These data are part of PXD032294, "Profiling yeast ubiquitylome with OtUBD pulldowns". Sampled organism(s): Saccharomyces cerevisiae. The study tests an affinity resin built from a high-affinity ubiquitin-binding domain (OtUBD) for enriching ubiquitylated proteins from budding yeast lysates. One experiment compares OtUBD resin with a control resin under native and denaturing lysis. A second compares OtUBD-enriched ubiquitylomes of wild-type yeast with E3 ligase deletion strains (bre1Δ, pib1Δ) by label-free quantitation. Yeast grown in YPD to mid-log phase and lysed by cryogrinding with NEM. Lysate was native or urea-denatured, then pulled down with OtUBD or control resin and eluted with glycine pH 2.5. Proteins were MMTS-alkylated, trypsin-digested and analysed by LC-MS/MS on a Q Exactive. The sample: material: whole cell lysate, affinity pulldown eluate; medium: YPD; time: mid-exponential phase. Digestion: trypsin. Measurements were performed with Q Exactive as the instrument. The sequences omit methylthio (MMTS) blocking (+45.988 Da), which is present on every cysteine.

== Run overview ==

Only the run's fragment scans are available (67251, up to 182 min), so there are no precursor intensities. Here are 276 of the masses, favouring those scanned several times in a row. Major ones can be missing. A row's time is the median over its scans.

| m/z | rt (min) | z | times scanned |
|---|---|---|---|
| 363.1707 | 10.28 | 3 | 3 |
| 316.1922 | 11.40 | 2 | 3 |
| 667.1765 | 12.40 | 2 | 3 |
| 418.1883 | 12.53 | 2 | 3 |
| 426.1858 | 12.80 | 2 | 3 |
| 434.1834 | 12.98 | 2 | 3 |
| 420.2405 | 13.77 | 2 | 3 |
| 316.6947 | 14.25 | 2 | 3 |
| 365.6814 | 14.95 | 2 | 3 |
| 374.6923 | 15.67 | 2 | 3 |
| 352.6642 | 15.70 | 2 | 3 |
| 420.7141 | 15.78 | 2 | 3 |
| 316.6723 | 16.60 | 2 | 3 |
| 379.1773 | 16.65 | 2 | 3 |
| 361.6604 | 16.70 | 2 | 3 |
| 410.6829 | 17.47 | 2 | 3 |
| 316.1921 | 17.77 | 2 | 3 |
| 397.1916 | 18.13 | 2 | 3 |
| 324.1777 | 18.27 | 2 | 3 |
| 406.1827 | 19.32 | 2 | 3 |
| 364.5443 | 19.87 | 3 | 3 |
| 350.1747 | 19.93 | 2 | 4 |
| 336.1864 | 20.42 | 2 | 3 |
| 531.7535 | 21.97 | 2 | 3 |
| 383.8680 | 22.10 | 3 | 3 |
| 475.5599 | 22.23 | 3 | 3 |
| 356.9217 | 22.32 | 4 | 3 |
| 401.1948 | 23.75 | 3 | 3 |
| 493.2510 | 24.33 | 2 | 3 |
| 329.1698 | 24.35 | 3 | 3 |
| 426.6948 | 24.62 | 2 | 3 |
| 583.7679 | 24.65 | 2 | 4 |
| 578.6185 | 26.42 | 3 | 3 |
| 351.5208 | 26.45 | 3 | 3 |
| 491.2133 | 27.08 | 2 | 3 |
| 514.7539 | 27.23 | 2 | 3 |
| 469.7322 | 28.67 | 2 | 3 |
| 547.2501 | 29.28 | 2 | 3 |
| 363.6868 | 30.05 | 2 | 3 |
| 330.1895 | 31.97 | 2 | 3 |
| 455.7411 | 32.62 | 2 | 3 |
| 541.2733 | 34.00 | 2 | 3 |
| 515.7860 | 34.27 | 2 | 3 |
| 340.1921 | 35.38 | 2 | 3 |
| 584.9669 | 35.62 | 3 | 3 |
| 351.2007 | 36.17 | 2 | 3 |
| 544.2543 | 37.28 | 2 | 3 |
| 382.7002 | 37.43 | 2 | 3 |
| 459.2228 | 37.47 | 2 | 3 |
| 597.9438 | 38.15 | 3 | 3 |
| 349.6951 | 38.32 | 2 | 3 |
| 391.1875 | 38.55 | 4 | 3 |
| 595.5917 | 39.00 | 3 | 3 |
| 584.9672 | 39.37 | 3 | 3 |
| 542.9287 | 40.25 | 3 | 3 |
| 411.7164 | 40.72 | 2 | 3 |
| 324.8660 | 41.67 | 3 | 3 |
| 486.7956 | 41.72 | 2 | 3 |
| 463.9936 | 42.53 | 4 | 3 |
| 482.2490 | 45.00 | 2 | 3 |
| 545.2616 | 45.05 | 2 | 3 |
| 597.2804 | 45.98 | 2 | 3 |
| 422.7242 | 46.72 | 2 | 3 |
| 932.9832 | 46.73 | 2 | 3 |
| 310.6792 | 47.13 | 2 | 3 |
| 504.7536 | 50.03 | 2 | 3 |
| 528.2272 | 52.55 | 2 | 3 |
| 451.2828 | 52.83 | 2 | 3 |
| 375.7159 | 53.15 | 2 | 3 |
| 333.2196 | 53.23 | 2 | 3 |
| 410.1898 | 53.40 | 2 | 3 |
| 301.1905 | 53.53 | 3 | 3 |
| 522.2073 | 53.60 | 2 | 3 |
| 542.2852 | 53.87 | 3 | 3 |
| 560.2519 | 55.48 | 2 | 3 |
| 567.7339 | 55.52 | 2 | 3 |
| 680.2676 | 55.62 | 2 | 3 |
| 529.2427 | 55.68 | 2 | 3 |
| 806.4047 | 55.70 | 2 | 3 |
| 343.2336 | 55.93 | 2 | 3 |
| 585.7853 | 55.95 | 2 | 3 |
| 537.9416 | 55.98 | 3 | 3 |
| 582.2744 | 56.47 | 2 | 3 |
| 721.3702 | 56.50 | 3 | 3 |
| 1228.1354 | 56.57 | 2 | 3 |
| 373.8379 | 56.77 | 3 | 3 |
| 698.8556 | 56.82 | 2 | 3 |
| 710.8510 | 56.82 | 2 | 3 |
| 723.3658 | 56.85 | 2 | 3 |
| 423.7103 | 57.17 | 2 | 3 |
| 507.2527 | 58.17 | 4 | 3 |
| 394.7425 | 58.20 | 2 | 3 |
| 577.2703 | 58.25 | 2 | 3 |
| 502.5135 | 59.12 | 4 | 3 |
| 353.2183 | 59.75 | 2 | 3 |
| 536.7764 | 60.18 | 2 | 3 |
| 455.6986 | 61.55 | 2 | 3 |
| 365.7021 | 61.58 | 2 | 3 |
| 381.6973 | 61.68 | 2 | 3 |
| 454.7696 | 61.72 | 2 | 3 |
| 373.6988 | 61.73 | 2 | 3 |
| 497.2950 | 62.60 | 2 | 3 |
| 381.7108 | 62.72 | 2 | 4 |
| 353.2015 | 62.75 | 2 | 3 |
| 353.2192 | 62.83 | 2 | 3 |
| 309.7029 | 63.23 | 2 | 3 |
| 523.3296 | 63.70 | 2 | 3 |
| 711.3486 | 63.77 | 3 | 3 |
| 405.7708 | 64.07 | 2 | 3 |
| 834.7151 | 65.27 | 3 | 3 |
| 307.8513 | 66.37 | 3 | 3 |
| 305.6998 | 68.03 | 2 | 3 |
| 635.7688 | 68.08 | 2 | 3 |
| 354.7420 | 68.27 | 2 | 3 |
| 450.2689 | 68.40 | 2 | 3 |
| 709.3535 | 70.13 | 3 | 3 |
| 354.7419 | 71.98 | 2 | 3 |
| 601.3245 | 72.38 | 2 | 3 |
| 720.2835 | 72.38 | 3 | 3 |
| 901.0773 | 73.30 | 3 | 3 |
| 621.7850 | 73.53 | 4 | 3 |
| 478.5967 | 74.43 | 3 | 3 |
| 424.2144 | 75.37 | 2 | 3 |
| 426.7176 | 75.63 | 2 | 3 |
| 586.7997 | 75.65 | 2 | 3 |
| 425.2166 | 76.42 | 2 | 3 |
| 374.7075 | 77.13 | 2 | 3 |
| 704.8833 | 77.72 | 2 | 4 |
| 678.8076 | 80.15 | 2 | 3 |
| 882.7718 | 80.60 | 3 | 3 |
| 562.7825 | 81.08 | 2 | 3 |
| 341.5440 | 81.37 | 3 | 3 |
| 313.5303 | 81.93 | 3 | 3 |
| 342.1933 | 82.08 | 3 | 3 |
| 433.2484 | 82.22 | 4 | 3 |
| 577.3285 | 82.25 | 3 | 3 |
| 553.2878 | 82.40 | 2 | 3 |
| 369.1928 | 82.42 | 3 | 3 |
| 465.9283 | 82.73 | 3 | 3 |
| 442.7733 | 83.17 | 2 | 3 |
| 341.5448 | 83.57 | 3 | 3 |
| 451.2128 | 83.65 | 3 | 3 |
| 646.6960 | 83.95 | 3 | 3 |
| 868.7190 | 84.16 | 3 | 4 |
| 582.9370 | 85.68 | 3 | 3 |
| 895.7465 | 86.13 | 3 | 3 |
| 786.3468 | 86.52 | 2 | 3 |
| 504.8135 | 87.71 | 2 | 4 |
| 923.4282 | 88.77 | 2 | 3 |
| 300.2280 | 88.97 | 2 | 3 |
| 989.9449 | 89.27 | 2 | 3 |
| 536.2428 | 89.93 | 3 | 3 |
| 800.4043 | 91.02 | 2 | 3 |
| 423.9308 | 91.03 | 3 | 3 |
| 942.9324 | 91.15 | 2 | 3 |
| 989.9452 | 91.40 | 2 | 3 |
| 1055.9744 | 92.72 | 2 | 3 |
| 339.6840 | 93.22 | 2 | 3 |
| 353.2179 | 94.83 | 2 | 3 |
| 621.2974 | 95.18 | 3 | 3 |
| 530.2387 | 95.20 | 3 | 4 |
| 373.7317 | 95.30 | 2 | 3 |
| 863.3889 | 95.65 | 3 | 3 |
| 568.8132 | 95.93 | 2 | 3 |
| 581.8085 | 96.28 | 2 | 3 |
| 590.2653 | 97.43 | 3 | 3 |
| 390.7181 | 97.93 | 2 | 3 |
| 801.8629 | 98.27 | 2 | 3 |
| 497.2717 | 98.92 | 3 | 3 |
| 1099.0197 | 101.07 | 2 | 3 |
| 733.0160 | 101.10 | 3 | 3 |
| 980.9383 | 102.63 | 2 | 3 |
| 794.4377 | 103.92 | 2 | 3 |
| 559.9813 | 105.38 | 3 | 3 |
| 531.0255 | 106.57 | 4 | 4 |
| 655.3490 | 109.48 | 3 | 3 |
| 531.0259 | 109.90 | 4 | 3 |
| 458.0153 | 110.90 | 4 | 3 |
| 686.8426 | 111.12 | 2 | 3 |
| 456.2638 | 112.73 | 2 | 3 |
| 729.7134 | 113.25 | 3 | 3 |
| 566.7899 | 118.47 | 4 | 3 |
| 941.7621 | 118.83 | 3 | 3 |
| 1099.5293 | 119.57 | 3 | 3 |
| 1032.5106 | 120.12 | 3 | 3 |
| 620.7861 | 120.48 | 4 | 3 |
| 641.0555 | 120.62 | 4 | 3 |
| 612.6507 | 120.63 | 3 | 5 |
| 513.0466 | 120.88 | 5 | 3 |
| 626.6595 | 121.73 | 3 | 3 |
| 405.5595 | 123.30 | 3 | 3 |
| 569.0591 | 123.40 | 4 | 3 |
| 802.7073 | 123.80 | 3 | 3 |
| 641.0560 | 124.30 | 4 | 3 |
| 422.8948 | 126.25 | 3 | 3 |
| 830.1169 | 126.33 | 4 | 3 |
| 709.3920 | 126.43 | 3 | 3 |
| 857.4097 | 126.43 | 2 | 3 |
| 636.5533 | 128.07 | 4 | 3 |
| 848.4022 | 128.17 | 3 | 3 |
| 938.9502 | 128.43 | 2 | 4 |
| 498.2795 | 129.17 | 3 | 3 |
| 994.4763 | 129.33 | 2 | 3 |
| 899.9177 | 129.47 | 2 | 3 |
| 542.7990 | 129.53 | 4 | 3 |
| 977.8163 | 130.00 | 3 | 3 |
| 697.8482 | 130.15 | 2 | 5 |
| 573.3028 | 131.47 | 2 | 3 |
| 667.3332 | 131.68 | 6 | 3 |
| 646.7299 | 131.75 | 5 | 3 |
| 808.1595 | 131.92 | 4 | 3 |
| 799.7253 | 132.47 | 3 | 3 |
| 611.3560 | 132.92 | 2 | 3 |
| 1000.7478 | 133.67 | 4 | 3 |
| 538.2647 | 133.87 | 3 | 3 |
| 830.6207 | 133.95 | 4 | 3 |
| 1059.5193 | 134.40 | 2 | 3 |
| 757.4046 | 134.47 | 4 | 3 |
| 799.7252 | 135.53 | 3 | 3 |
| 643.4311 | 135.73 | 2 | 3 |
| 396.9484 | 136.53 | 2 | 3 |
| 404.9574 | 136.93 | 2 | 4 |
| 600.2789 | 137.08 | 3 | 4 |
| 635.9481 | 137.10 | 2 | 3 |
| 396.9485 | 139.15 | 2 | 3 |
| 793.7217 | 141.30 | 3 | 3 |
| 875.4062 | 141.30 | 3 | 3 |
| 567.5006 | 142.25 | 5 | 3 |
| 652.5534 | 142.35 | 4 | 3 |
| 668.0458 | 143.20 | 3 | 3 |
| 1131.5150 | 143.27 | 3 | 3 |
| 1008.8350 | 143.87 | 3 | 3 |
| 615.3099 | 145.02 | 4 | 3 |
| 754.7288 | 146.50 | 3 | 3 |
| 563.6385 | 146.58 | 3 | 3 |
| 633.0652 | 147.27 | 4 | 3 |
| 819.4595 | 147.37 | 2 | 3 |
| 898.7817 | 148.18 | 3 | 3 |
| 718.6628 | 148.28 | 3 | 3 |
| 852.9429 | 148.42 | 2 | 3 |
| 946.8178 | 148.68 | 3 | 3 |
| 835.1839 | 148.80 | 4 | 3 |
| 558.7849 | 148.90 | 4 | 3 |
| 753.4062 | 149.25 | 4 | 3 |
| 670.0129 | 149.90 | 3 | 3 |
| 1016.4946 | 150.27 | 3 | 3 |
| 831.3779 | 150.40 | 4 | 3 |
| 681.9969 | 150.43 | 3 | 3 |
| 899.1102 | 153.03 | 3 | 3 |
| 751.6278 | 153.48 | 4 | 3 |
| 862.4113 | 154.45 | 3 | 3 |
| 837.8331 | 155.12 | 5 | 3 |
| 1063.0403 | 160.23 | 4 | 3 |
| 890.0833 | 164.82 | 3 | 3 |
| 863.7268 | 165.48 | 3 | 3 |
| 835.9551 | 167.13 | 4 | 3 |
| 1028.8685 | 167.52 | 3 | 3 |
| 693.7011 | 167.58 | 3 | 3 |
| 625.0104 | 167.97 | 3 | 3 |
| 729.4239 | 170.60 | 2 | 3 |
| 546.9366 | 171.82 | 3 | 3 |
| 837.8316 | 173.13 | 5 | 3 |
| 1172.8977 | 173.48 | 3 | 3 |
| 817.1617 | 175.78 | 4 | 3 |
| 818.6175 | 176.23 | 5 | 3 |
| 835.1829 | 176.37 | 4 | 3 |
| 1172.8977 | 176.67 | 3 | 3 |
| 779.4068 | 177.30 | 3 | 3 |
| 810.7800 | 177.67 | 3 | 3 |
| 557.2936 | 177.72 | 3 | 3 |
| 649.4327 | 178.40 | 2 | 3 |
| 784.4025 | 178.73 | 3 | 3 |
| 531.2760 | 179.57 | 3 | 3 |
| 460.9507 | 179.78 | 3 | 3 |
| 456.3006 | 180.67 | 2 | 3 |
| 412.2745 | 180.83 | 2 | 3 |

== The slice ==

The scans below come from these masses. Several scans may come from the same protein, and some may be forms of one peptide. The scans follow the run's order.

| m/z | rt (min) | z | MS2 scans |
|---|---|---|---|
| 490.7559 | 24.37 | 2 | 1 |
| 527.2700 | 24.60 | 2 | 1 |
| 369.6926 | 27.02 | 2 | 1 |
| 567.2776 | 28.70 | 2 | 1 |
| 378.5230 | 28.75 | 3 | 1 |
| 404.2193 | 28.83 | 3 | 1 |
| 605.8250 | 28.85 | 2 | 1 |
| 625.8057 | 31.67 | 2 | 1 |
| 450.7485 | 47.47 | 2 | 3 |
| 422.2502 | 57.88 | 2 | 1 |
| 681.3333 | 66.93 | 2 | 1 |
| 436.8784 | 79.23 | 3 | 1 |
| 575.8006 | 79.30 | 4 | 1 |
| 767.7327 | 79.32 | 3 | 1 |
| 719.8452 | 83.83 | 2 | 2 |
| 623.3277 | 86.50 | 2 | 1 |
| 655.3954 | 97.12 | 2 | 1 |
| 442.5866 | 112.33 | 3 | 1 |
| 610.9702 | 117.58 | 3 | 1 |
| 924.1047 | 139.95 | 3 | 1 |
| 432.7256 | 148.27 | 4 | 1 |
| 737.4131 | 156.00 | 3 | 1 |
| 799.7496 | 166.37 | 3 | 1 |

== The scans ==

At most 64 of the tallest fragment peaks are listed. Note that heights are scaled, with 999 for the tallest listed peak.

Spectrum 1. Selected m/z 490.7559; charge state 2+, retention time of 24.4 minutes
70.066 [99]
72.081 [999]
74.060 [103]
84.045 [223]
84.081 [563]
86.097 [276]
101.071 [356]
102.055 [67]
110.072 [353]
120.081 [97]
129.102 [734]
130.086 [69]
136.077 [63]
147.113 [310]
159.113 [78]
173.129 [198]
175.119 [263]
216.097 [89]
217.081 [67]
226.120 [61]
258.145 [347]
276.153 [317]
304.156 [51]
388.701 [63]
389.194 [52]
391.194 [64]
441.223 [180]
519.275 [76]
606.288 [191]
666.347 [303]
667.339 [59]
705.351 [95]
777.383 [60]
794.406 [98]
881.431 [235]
Possible identities:
1. VSQFKDEK, secure, 99%
From: Nucleoporin NUP157 (NUP157, P40064)
Fragment matches:
ion	m/z
Imm-V	72.081
Imm-E-H2O	84.045
Imm-K-NH3	84.081
Imm-Q	101.071
Imm-E	102.055
Imm-F	120.081
y1-H2O	129.102
y1-NH3	130.086
y1	147.113
a2	159.113
internal SQ	216.097
y2-H2O	258.145
y2	276.153
y6-H2O²⁺	388.701
y6-NH3²⁺	389.194
internal FKD	391.194
y7²⁺	441.223
y4	519.275
y5	666.347
b6	705.351
y6-NH3	777.383
y6	794.406
y7	881.431

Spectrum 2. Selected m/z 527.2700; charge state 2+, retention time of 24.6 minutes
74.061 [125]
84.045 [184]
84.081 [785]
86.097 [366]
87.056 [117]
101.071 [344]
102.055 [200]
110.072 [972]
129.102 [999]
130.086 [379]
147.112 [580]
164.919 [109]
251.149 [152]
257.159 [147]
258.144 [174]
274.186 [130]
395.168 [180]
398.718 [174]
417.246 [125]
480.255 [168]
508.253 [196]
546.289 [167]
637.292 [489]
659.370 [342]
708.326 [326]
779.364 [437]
Possible identities:
1. AGEHLEAAQK, secure, 99%
From: Nucleoporin NUP157 (NUP157, P40064)
Fragment matches:
ion	m/z
Imm-E-H2O	84.045
Imm-K-NH3	84.081
Imm-L/I	86.097
a2	101.071
Imm-E	102.055
Imm-H	110.072
y1-H2O	129.102
y1-NH3	130.086
y1	147.112
internal HL	251.149
y2-H2O	257.159
y2-NH3	258.144
b4	395.168
y7²⁺	398.718
y4	417.246
a5	480.255
b5	508.253
y5	546.289
b6	637.292
y6	659.370
b7	708.326
b8	779.364

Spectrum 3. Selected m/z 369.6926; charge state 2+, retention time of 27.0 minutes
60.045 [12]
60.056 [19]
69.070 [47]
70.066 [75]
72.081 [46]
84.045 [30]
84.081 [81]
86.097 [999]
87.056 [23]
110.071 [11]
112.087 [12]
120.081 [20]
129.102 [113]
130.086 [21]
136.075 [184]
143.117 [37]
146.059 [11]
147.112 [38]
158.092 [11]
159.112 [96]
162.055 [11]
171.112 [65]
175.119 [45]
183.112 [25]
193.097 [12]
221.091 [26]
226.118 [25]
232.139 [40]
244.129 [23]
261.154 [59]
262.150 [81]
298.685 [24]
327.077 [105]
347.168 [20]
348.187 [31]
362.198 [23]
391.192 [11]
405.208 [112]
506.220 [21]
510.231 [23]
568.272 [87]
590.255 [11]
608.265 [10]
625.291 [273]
Possible identities:
1. IGYGSNK, secure, 99%
From: Large ribosomal subunit protein eL32 (RPL32, P38061)
Fragment matches:
ion	m/z
Imm-S	60.045
Imm-K-NH3	84.081
Imm-L/I	86.097
Imm-N	87.056
y1-H2O	129.102
y1-NH3	130.086
Imm-Y	136.075
a2	143.117
y1	147.112
b2	171.112
internal GY-CO	193.097
internal GY	221.091
y2-NH3	244.129
y2	261.154
y3	348.187
b4	391.192
y4	405.208
y5	568.272
y6-NH3	608.265
y6	625.291

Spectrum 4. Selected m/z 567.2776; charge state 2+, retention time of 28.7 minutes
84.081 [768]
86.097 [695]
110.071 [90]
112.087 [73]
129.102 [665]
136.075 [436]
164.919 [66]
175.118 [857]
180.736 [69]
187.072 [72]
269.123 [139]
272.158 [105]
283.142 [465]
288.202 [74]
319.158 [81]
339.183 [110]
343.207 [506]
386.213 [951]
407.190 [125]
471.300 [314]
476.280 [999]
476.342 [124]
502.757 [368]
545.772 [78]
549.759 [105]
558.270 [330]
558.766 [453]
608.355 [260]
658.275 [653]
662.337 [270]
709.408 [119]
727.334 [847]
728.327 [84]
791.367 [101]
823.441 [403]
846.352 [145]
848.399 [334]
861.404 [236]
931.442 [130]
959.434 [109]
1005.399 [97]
Possible identities:
1. ERGEADTSLR, probable, 90%
From: Actin-related protein 3 (ARP3, P47117)
Fragment matches:
ion	m/z
Imm-L/I	86.097
Imm-R-NH3	112.087
y1	175.118
internal GE	187.072
b2-NH3	269.123
y2	288.202
y4	476.280
y9²⁺	502.757
parent-H2O²⁺	558.270
parent-NH3²⁺	558.766
b6	658.275
y6	662.337
b8	846.352
y8	848.399
a9	931.442
b9	959.434
Probable co-eluting peptide: YFNTHKPAR (2+), giving y3 343.207, y4 471.300, y5 608.355, y6 709.408

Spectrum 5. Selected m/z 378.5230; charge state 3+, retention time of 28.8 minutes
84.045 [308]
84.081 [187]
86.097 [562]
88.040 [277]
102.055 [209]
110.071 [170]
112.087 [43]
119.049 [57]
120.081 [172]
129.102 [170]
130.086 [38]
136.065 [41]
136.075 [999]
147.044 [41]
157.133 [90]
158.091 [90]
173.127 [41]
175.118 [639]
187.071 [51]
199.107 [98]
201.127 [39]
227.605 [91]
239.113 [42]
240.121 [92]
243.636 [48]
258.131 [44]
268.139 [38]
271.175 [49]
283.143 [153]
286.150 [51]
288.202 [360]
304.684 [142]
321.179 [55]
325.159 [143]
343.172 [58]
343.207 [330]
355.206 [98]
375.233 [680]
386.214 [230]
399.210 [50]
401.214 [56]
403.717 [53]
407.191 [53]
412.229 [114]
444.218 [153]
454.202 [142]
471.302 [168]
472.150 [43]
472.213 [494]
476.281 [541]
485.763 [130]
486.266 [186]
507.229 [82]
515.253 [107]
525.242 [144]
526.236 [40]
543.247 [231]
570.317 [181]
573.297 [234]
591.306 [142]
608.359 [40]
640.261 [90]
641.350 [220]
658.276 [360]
Same neutral mass as scan 4, in a different charge state and at about the same time. Recurring here: that scan's b6, y1, y2 and y4.
Possible identities:
1. ERGEADTSLR, secure, 99%
From: Actin-related protein 3 (ARP3, P47117)
Fragment matches:
ion	m/z
Imm-E-H2O	84.045
Imm-L/I	86.097
Imm-D	88.040
a1	102.055
Imm-R-NH3	112.087
y1-NH3	158.091
y1	175.118
internal GE	187.071
b4-H2O²⁺	227.605
b2-H2O	268.139
y2-NH3	271.175
b2	286.150
y2	288.202
b3-H2O	325.159
b3	343.172
y3	375.233
a4	444.218
b4-H2O	454.202
b4	472.213
y4	476.281
a5	515.253
b5-H2O	525.242
b5	543.247
y5-H2O	573.297
y5	591.306
b6-H2O	640.261
b6	658.276

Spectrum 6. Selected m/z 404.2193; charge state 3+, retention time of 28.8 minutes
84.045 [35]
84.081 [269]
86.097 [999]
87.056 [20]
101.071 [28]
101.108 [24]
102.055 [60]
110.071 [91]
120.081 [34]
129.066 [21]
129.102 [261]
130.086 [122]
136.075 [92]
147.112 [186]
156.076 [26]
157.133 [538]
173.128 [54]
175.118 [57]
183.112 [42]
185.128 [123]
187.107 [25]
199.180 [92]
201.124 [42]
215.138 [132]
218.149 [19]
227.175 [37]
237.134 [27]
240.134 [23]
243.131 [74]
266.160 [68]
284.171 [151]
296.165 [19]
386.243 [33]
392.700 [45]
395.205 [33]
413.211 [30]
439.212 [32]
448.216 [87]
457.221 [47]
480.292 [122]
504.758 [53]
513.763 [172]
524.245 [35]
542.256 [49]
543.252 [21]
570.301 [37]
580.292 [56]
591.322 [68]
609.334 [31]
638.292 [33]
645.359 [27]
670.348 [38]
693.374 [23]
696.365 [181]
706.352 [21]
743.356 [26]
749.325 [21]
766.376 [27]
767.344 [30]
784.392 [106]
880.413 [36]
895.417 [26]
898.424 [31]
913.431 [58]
Possible identities:
1. ALLENKEEHK, secure, 99%
From: Nucleoporin NUP157 (NUP157, P40064)
Fragment matches:
ion	m/z
Imm-E-H2O	84.045
Imm-K-NH3	84.081
Imm-L/I	86.097
Imm-N	87.056
Imm-K	101.108
Imm-E	102.055
Imm-H	110.071
y1-H2O	129.102
y1-NH3	130.086
y1	147.112
a2	157.133
b2	185.128
internal LL-CO	199.180
internal LE-CO	215.138
internal LL	227.175
internal LE	243.131
y2-H2O	266.160
y2	284.171
y6²⁺	392.700
y3-H2O	395.205
y3	413.211
y7-H2O²⁺	448.216
y7²⁺	457.221
y8-H2O²⁺	504.758
y8²⁺	513.763
y4-H2O	524.245
y4	542.256
y9²⁺	570.301
y5	670.348
y6-H2O	766.376
y6	784.392
y7-H2O	895.417
y7	913.431

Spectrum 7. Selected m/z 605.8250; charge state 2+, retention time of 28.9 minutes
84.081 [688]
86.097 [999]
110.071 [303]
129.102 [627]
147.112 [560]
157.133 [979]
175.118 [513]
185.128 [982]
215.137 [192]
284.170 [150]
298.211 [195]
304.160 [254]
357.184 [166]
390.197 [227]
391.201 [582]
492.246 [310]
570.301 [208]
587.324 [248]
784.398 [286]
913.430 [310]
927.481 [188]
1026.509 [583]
The same neutral mass as scan 6, in a different charge state and at about the same time. Shared peaks include that scan's b2, y1, y2, y6, y7 and y9²⁺.
Possible identities:
1. ALLENKEEHK, secure, 99%
From: Nucleoporin NUP157 (NUP157, P40064)
Fragment matches:
ion	m/z
Imm-K-NH3	84.081
Imm-L/I	86.097
Imm-H	110.071
y1-H2O	129.102
y1	147.112
a2	157.133
b2	185.128
y2	284.170
b3	298.211
b7-NH3²⁺	391.201
y9²⁺	570.301
y6	784.398
y7	913.430
b8	927.481
y8	1026.509

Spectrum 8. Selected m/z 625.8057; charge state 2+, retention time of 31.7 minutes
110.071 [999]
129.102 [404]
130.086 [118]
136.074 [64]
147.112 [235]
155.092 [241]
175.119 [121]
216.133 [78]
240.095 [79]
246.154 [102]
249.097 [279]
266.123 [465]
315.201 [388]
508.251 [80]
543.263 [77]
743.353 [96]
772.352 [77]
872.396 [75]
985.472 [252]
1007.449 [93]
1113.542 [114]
Possible identities:
1. HQIEYSTSASK, secure, 99%
From: Glycerol kinase (GUT1, P32190)
Fragment matches:
ion	m/z
Imm-H	110.071
y1-H2O	129.102
y1-NH3	130.086
Imm-Y	136.074
y1	147.112
y2-H2O	216.133
b2-NH3	249.097
b2	266.123
b4	508.251
y7	743.353
y8	872.396
y9	985.472
y10	1113.542

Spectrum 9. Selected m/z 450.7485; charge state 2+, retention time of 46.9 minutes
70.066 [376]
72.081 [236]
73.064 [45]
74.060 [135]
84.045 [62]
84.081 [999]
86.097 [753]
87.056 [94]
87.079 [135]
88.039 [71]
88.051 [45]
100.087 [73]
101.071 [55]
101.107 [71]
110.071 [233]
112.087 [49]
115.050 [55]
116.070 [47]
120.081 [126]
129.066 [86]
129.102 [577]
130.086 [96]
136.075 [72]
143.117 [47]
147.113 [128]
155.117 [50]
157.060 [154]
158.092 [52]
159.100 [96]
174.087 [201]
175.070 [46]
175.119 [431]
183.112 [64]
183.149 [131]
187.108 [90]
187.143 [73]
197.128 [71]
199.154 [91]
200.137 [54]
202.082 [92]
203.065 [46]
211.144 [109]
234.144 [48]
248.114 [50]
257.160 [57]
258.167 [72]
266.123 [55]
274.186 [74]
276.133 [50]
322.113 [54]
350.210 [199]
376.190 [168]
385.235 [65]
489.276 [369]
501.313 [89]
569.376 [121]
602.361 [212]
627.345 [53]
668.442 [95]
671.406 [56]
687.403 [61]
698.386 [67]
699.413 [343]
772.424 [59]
Possible identities:
1. NSPLLSNR, secure, 99%
From: Nucleoporin NUP157 (NUP157, P40064)
Fragment matches:
ion	m/z
Imm-P	70.066
Imm-L/I	86.097
a1	87.056
Imm-R-NH3	112.087
y1-NH3	158.092
a2	174.087
y1	175.119
b2	202.082
y6²⁺	350.210
y3	376.190
y4	489.276
y5	602.361
y6	699.413

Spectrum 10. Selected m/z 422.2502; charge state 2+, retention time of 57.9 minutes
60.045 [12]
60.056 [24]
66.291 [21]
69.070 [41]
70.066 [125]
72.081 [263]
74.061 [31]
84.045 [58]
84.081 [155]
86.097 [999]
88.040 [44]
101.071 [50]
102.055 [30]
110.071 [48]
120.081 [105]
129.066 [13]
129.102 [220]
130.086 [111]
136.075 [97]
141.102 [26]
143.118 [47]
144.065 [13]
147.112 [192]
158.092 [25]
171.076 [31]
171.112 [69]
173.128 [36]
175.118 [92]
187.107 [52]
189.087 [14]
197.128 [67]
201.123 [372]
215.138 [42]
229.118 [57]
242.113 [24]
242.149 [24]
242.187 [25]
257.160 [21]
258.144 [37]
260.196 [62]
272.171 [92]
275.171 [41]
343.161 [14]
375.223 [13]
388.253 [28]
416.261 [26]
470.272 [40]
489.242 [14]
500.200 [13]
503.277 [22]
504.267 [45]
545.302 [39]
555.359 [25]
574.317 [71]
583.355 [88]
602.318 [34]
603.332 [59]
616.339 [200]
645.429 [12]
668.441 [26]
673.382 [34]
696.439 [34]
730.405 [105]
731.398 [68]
Possible identities:
1. IGVADIQK, secure, 99%
From: THO complex subunit 2 (THO2, P53552)
Fragment matches:
ion	m/z
Imm-V	72.081
Imm-Q-NH3	84.045
Imm-K-NH3	84.081
Imm-L/I	86.097
Imm-D	88.040
Imm-Q	101.071
y1-H2O	129.102
y1-NH3	130.086
a2	143.118
y1	147.112
b2	171.112
internal DI-CO	201.123
internal DI	229.118
internal IQ	242.149
a3	242.187
y2-H2O	257.160
y2-NH3	258.144
y2	275.171
internal GVAD	343.161
y3	388.253
y4	503.277
y5	574.317
y6	673.382
y7	730.405

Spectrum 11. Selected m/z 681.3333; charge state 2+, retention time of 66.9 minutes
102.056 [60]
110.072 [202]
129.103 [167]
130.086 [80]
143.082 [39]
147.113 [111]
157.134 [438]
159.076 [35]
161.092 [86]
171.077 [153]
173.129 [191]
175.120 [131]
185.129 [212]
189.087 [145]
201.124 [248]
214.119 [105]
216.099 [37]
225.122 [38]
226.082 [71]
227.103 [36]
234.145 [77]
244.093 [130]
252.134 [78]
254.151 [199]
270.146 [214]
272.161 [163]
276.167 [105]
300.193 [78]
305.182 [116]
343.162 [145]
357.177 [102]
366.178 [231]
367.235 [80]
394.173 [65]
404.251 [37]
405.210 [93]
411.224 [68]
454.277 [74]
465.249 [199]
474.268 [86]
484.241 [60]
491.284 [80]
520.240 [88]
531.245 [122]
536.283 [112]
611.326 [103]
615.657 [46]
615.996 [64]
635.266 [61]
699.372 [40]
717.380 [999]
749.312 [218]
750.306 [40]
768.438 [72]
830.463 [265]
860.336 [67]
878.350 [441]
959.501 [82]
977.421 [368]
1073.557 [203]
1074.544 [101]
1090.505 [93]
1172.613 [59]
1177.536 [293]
Possible identities:
1. AISLVENDDETR, secure, 99%
From: THO complex subunit 2 (THO2, P53552)
Fragment matches:
ion	m/z
Imm-E	102.056
a2	157.134
y1	175.120
b2	185.129
b3-H2O	254.151
b3	272.161
y2	276.167
internal SLV	300.193
internal VEN	343.162
b4-H2O	367.235
y3	405.210
y4	520.240
y5	635.266
y6	749.312
y7-H2O	860.336
y7	878.350
y8	977.421
y9	1090.505
y10	1177.536
Probable co-eluting peptide: STVNEIPESVASK (2+), giving y1 147.113, b2 189.087, y2 234.145, y3 305.182, y4 404.251, y5 491.284, b5 531.245, y7 717.380, y8 830.463, y9 959.501, y10 1073.557, y11 1172.613

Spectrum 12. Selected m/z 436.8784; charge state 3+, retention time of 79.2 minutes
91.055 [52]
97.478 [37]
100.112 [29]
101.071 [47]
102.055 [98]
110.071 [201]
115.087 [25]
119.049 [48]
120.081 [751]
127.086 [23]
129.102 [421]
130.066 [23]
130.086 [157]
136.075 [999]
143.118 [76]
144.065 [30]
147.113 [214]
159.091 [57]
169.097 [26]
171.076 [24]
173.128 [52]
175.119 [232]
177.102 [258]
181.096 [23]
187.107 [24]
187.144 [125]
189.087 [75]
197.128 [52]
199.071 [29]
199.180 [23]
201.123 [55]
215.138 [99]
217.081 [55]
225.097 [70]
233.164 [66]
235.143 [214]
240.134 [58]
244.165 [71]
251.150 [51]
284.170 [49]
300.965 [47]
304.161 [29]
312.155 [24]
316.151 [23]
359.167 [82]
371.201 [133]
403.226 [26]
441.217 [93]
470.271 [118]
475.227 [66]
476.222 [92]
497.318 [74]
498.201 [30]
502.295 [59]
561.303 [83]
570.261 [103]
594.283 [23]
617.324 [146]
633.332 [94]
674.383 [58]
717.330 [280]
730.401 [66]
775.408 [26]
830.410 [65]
Possible identities:
1. YVDTLFEHER, secure, 99%
From: Mitochondrial fission 1 protein (FIS1, P40515)
Fragment matches:
ion	m/z
Imm-E	102.055
Imm-H	110.071
Imm-F	120.081
Imm-Y	136.075
y1	175.119
internal TL-CO	187.144
internal DT-CO	189.087
internal TL-H2O	197.128
internal DT-H2O	199.071
internal TL	215.138
internal DT	217.081
a2	235.143
y2	304.161
internal VDT	316.151
y5²⁺	359.167
y3	441.217
y4	570.261
y5	717.330
y6	830.410

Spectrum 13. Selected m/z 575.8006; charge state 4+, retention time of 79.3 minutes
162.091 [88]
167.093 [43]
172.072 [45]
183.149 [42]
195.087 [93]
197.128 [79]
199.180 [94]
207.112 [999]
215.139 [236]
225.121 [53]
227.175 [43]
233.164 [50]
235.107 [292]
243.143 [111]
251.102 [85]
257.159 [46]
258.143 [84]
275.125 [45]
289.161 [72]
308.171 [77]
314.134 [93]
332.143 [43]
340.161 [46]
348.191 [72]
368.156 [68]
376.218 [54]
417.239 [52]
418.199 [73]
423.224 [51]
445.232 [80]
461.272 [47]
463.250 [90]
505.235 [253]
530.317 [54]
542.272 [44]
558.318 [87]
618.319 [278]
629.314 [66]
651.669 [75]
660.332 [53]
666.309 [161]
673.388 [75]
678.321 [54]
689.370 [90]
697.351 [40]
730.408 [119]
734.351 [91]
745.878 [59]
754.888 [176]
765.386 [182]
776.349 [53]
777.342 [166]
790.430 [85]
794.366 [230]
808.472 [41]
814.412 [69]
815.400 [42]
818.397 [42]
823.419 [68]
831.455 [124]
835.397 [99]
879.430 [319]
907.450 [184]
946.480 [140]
Possible identities:
1. SFIIGHHPLNTHDTGPLSTQK, secure, 99%
From: Nucleoporin NUP157 (NUP157, P40064)
Fragment matches:
ion	m/z
internal GH-CO	167.093
internal GH	195.087
internal II-CO	199.180
a2	207.112
internal II	227.175
b2	235.107
y2-H2O	257.159
y2-NH3	258.143
internal HH	275.125
internal IGH	308.171
internal GHH	332.143
b3	348.191
y3	376.218
b8²⁺	445.232
b4	461.272
y4	463.250
y10²⁺	542.272
y5-H2O	558.318
y18³⁺	651.669
y6	673.388
internal PLNTHD	678.321
y19³⁺	689.370
y13-H2O²⁺	697.351
y7	730.408
y14-H2O²⁺	745.878
y14²⁺	754.888
b15²⁺	814.412
y15²⁺	823.419
y8	831.455
y9	946.480
Probable co-eluting peptide: ELIQNEFEK (2+), giving y3 423.224, y5 666.309, y6 794.366, y7 907.450

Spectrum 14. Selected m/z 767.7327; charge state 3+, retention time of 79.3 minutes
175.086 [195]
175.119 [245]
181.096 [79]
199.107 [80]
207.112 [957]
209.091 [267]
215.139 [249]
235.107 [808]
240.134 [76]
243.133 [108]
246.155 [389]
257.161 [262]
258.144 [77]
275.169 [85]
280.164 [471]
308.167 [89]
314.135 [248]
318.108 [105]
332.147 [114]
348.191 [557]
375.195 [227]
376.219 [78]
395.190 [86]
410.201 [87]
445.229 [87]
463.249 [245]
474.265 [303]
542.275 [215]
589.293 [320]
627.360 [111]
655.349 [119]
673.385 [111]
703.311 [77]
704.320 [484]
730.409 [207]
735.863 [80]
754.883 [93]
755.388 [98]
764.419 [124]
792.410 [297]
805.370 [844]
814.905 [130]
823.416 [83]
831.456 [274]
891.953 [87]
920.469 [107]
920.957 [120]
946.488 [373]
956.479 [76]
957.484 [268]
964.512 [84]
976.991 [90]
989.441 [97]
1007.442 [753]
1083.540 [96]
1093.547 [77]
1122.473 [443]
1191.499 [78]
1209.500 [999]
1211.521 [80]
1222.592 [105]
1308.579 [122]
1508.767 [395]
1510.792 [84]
Possible identities:
1. SFIIGHHPLNTHDTGPLSTQK with an M+1 precursor, secure, 99%
From: Nucleoporin NUP157 (NUP157, P40064)
Fragment matches:
ion	m/z
a2	207.112
b2	235.107
y2-H2O	257.161
y2-NH3	258.144
y2	275.169
internal GHH	332.147
b3	348.191
y3	376.219
internal IGHH	445.229
y4	463.249
y10²⁺	542.275
a6	627.360
b6	655.349
y6	673.385
y7	730.409
y14²⁺	754.883
y14²⁺ iso1	755.388
a7	764.419
b7	792.410
y15-NH3²⁺	814.905
y15²⁺	823.416
y8	831.456
y16²⁺	891.953
y17²⁺	920.469
y9	946.488
y18²⁺	976.991
y10	1083.540
y14	1508.767

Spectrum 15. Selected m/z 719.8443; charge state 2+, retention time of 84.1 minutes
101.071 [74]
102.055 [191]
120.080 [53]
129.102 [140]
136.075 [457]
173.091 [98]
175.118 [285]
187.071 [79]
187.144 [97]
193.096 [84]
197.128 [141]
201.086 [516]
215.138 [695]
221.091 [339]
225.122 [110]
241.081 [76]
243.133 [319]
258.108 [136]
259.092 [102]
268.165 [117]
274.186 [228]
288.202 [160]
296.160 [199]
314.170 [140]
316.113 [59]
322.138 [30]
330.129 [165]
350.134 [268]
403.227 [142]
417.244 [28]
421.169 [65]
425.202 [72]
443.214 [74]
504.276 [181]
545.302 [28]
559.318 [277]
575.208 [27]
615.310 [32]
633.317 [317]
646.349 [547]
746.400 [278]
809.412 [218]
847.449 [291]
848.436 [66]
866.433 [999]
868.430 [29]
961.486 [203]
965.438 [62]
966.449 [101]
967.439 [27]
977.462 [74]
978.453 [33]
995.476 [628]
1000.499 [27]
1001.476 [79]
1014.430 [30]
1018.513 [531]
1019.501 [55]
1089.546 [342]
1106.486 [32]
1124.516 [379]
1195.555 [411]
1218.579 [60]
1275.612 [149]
Possible identities:
1. YGEAGNTIESELR, secure, 99%
From: Nucleoporin NUP157 (NUP157, P40064)
Fragment matches:
ion	m/z
Imm-E	102.055
Imm-Y	136.075
y1	175.118
a2	193.096
b2	221.091
internal GEA	258.108
y2	288.202
a3	322.138
b3	350.134
y3	417.244
b4	421.169
y4	504.276
b6-NH3	575.208
y5-H2O	615.310
y5	633.317
y6	746.400
y7	847.449
y8	961.486
y9-H2O	1000.499
y9	1018.513
y10	1089.546
y12	1275.612

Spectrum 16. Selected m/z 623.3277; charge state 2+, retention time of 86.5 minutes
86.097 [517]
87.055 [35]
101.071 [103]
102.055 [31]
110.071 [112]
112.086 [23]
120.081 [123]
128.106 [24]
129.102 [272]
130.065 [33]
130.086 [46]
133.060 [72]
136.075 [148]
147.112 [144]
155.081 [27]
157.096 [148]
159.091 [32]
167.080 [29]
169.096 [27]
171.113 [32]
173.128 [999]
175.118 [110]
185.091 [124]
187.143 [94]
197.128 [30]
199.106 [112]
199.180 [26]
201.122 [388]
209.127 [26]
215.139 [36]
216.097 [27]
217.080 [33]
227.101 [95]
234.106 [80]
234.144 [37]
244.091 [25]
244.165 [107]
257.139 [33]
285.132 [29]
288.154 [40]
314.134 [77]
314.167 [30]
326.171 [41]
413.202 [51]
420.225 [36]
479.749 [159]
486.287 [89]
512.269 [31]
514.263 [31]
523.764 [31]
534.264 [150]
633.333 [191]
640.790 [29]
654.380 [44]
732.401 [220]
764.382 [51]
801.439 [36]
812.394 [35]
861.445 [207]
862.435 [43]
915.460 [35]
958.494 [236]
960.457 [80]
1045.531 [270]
Possible identities:
1. TVSPEVVNWSK, secure, 99%
From: Resistance to glucose repression protein 1 (REG1, Q00816)
Fragment matches:
ion	m/z
Imm-N	87.055
Imm-E	102.055
y1-H2O	129.102
y1-NH3	130.086
y1	147.112
internal SP-CO	157.096
Imm-W	159.091
internal SP-H2O	167.080
a2	173.128
internal SP	185.091
internal PE-CO	199.106
b2	201.122
internal PE	227.101
y2	234.144
b3	288.154
internal SPE	314.134
internal PEV	326.171
internal VSPE	413.202
y3	420.225
y8²⁺	479.749
y9-H2O²⁺	514.263
y4	534.264
y5	633.333
y6	732.401
y7	861.445
y8	958.494
y9	1045.531

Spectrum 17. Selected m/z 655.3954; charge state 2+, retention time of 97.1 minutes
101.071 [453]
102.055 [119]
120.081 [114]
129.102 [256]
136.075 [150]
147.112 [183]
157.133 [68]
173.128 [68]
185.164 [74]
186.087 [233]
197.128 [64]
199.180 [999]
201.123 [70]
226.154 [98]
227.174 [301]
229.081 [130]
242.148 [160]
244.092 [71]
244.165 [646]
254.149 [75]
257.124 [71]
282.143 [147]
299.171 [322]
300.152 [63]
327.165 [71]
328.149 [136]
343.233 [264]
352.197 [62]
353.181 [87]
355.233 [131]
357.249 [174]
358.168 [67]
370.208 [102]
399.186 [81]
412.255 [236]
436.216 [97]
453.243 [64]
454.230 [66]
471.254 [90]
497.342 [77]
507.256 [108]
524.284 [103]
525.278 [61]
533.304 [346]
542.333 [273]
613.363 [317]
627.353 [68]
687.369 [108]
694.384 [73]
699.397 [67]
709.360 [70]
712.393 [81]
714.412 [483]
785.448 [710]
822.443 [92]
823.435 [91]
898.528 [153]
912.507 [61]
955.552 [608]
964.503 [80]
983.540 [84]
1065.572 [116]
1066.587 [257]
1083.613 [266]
Possible identities:
1. LIQGLATAGQLPK, secure, 99%
From: S-methylmethionine permease 1 (MMP1, Q12372)
Fragment matches:
ion	m/z
Imm-Q	101.071
y1-H2O	129.102
y1	147.112
internal QG	186.087
a2	199.180
y2-H2O	226.154
b2	227.174
internal IQ	242.148
y2	244.165
internal AGQ	257.124
internal IQG	299.171
b3	355.233
y3	357.249
internal TAGQ	358.168
internal QGLA	370.208
b4	412.255
y11-H2O²⁺	533.304
y5	542.333
y6	613.363
y7	714.412
y8	785.448
y9	898.528
y10	955.552
y11-NH3	1066.587
y11	1083.613

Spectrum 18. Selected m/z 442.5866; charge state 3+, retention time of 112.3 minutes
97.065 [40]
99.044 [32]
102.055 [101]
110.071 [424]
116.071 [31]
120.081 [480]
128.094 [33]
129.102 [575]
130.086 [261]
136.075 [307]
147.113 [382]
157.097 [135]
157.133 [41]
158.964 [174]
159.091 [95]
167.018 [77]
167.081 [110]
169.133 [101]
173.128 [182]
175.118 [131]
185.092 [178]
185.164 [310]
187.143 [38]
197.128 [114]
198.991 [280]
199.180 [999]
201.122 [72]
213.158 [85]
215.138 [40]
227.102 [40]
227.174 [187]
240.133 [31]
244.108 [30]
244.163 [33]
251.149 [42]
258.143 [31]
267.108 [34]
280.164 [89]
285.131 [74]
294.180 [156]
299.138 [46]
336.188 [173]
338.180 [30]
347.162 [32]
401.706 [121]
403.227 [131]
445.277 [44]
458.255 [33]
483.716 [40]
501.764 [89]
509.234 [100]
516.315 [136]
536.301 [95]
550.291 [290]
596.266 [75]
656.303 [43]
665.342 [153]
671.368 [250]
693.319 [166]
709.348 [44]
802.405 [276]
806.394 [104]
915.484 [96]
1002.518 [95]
Possible identities:
1. LIPSLHEELFK, secure, 99%
From: THO complex subunit 2 (THO2, P53552)
Fragment matches:
ion	m/z
Imm-E	102.055
Imm-H	110.071
Imm-F	120.081
y1-H2O	129.102
y1-NH3	130.086
y1	147.113
internal PS-CO	157.097
internal PS-H2O	167.081
internal SL-CO	173.128
internal PS	185.092
a2	199.180
internal SL	201.122
b2	227.174
internal LH	251.149
internal HE	267.108
y2	294.180
internal SLH	338.180
y6²⁺	401.706
y8²⁺	501.764
internal LHEE	509.234
y4	536.301
y9²⁺	550.291
y5	665.342
internal PSLHEE	693.319
y6	802.405
y7	915.484
y8	1002.518

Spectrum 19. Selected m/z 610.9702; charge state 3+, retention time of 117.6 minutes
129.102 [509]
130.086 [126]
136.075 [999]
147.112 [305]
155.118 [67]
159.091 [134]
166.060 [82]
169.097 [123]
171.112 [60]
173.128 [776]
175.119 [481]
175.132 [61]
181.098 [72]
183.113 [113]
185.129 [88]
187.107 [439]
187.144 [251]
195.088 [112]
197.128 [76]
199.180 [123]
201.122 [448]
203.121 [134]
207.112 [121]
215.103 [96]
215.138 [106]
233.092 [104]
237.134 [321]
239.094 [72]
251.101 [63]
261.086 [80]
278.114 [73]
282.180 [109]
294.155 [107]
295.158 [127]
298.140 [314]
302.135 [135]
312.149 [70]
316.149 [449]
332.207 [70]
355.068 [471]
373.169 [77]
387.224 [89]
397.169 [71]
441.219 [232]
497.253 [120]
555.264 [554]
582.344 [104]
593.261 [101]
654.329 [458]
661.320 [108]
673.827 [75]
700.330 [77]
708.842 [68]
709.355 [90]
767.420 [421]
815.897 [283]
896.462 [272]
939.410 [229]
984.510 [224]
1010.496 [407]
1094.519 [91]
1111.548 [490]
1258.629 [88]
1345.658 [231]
Possible identities:
1. LSDVASFTNELVNHER, secure, 99%
From: THO complex subunit 2 (THO2, P53552)
Fragment matches:
ion	m/z
internal VA	171.112
a2	173.128
y1	175.119
b2-H2O	183.113
internal DV-CO	187.107
b2	201.122
internal DV	215.103
b3-H2O	298.140
internal SDV	302.135
b3	316.149
internal SDVA	373.169
y3	441.219
y4	555.264
y5	654.329
y12-NH3²⁺	700.330
y12²⁺	708.842
y6	767.420
y14²⁺	815.897
y7	896.462
y8	1010.496
y9-NH3	1094.519
y9	1111.548
y10	1258.629
y11	1345.658

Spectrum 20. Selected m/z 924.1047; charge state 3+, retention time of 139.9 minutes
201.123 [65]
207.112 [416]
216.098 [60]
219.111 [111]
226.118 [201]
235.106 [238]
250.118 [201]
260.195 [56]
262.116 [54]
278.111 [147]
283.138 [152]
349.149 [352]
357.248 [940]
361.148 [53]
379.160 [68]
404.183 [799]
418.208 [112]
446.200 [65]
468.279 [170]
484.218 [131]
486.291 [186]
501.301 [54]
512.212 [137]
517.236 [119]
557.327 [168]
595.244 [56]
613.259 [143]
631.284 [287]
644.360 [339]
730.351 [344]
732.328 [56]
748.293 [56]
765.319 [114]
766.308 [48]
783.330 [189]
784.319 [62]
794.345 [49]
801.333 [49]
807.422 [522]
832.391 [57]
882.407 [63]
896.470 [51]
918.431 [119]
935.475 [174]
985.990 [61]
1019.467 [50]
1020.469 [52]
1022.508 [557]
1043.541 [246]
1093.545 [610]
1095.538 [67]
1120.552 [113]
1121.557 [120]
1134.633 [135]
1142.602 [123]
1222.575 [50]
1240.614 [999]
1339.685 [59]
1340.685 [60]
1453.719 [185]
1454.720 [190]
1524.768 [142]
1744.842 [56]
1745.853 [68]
Possible identities:
1. SFNYTSTPQGYANVFASQYSAEPLK, secure, 99%
From: Nucleoporin NUP157 (NUP157, P40064)
Fragment matches:
ion	m/z
a2	207.112
internal SQ	216.098
internal FA	219.111
internal PQ	226.118
b2	235.106
internal NY-CO	250.118
y2	260.195
internal FN	262.116
internal NY	278.111
internal PQG	283.138
b3	349.149
y3	357.248
internal NYT-H2O	361.148
internal NYT	379.160
internal PQGY	446.200
y4-H2O	468.279
a4	484.218
y4	486.291
b4	512.212
internal PQGYA	517.236
y5	557.327
b5-H2O	595.244
b5	613.259
internal PQGYAN	631.284
y6	644.360
b7-H2O	783.330
b7-NH3	784.319
b7	801.333
y7	807.422
parent-NH3³⁺	918.431
y8	935.475
y9	1022.508
y10	1093.545
y11	1240.614
y12	1339.685
y12 iso1	1340.685
y13	1453.719
y13 iso1	1454.720
y14	1524.768
y16	1744.842
y16 iso1	1745.853

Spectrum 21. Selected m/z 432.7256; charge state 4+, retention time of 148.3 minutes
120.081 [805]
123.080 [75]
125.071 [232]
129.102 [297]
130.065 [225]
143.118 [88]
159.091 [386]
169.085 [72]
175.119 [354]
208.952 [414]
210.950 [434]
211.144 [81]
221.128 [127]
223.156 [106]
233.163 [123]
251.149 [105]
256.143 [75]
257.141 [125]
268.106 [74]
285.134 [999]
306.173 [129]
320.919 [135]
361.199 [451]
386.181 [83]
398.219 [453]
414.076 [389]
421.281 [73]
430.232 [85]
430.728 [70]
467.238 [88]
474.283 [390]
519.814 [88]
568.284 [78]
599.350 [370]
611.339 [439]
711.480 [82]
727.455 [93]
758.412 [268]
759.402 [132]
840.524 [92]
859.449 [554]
Possible identities:
1. FHLSTPWTFHIWR, secure, 99%
From: THO complex subunit 2 (THO2, P53552)
Fragment matches:
ion	m/z
Imm-F	120.081
Imm-W	159.091
y1	175.119
internal HL-CO	223.156
internal HL	251.149
a2	257.141
b2	285.134
y4²⁺	306.173
y2	361.199
internal TFH	386.181
b3	398.219
y6²⁺	430.232
b4-H2O	467.238
y3	474.283
b5-H2O	568.284
y4	611.339
y5	758.412
y6	859.449

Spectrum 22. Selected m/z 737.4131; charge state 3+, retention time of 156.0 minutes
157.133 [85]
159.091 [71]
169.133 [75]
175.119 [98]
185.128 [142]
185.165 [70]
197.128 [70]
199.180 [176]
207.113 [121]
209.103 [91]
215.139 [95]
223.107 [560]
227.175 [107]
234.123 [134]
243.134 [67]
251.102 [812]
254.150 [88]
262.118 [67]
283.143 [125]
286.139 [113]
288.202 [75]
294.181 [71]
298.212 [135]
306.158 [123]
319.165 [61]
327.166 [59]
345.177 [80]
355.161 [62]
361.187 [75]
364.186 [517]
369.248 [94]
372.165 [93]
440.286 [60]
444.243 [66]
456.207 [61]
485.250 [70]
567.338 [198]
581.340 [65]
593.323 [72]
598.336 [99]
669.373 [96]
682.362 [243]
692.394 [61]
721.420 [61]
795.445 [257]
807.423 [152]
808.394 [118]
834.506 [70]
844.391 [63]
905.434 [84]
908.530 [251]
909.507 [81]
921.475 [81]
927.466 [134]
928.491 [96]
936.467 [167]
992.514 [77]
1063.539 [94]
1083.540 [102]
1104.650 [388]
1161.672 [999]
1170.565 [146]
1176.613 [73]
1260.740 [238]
Possible identities:
1. SYLITSN[+0.9840]GLVGPVLIDAAHIR, favoured, 75%
2. SYLITSNGLVGPVLIDAAHIR with an M+1 precursor, outside chance, 10%
From: Nucleoporin NUP157 (NUP157, P40064)
Fragment matches (best match):
ion	m/z
internal PV-CO	169.133
y1	175.119
internal PV	197.128
internal LI-CO	199.180
internal AH	209.103
internal IT	215.139
a2	223.107
internal LI	227.175
b2	251.102
internal VGP	254.150
internal N[+0.9840]GL	286.139
y2	288.202
b3	364.186
y5	567.338
y11²⁺	581.340
y6	682.362
y7	795.445
y8	908.530
y10	1104.650
y11	1161.672
y12	1260.740

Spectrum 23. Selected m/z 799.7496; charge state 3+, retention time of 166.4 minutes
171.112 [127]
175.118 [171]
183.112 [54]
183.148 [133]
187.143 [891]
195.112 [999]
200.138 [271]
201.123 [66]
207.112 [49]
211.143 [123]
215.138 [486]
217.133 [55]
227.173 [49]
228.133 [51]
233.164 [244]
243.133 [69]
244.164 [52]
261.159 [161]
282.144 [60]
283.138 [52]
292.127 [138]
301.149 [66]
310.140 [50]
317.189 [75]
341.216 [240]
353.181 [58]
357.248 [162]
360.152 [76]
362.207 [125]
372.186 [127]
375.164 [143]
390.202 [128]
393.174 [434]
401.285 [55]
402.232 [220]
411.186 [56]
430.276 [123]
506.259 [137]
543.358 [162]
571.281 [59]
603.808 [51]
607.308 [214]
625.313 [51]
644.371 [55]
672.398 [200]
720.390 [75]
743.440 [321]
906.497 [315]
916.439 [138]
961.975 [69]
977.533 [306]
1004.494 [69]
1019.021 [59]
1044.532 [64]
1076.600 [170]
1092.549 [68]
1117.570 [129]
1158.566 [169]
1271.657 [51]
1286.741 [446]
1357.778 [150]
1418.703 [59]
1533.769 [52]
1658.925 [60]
Possible identities:
1. TLFIELFDFINKNDENSPLK, secure, 99%
From: THO complex subunit 2 (THO2, P53552)
Fragment matches:
ion	m/z
a2	187.143
b2	215.138
y3	357.248
b3	362.207
internal FIE	390.202
y10-NH3²⁺	571.281
y8	916.439
y16²⁺	961.975
y9	1044.532
b19-NH3²⁺	1117.570
y10	1158.566
y11	1271.657
y12	1418.703
y13	1533.769

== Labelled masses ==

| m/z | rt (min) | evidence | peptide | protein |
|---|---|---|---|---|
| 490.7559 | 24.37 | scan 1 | VSQFKDEK | NUP157 |
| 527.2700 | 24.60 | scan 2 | AGEHLEAAQK | NUP157 |
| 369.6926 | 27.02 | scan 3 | IGYGSNK | RPL32 |
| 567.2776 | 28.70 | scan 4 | ERGEADTSLR | ARP3 |
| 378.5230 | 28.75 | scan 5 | ERGEADTSLR | ARP3 |
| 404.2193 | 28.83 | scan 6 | ALLENKEEHK | NUP157 |
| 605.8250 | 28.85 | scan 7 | ALLENKEEHK | NUP157 |
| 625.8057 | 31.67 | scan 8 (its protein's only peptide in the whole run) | HQIEYSTSASK | GUT1 (rests on one peptide) |
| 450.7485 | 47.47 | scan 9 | NSPLLSNR | NUP157 |
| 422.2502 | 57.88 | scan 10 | IGVADIQK | THO2 |
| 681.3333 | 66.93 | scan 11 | AISLVENDDETR | THO2 |
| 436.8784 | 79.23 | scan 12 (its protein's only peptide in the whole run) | YVDTLFEHER | FIS1 (rests on one peptide) |
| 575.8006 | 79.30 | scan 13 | SFIIGHHPLNTHDTGPLSTQK | NUP157 |
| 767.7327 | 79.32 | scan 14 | SFIIGHHPLNTHDTGPLSTQK with an M+1 precursor | NUP157 |
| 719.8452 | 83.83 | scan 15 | YGEAGNTIESELR | NUP157 |
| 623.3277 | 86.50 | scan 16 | TVSPEVVNWSK | REG1 |
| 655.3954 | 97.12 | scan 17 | LIQGLATAGQLPK | MMP1 |
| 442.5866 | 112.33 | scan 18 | LIPSLHEELFK | THO2 |
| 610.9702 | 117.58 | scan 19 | LSDVASFTNELVNHER | THO2 |
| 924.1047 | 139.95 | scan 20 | SFNYTSTPQGYANVFASQYSAEPLK | NUP157 |
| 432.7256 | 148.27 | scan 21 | FHLSTPWTFHIWR | THO2 |
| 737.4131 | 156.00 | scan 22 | SYLITSN[+0.9840]GLVGPVLIDAAHIR (uncertain) | NUP157 |
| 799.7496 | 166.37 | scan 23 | TLFIELFDFINKNDENSPLK | THO2 |

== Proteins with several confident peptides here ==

- Scans 1, 2, 6, 7, 9, 13, 14, 15, 20 and 22: 8 peptides of Nucleoporin NUP157 (NUP157, P40064). These scans cover residues 62-74, 365-385, 395-402, 467-487, 528-537, 576-600, 906-915 and 1225-1232 of its 1391 residues.
- Scans 10, 11, 18, 19, 21 and 23: 6 peptides of THO complex subunit 2 (THO2, P53552). These scans cover residues 63-98, 131-141, 552-559, 896-908 and 1317-1328 of its 1597 residues.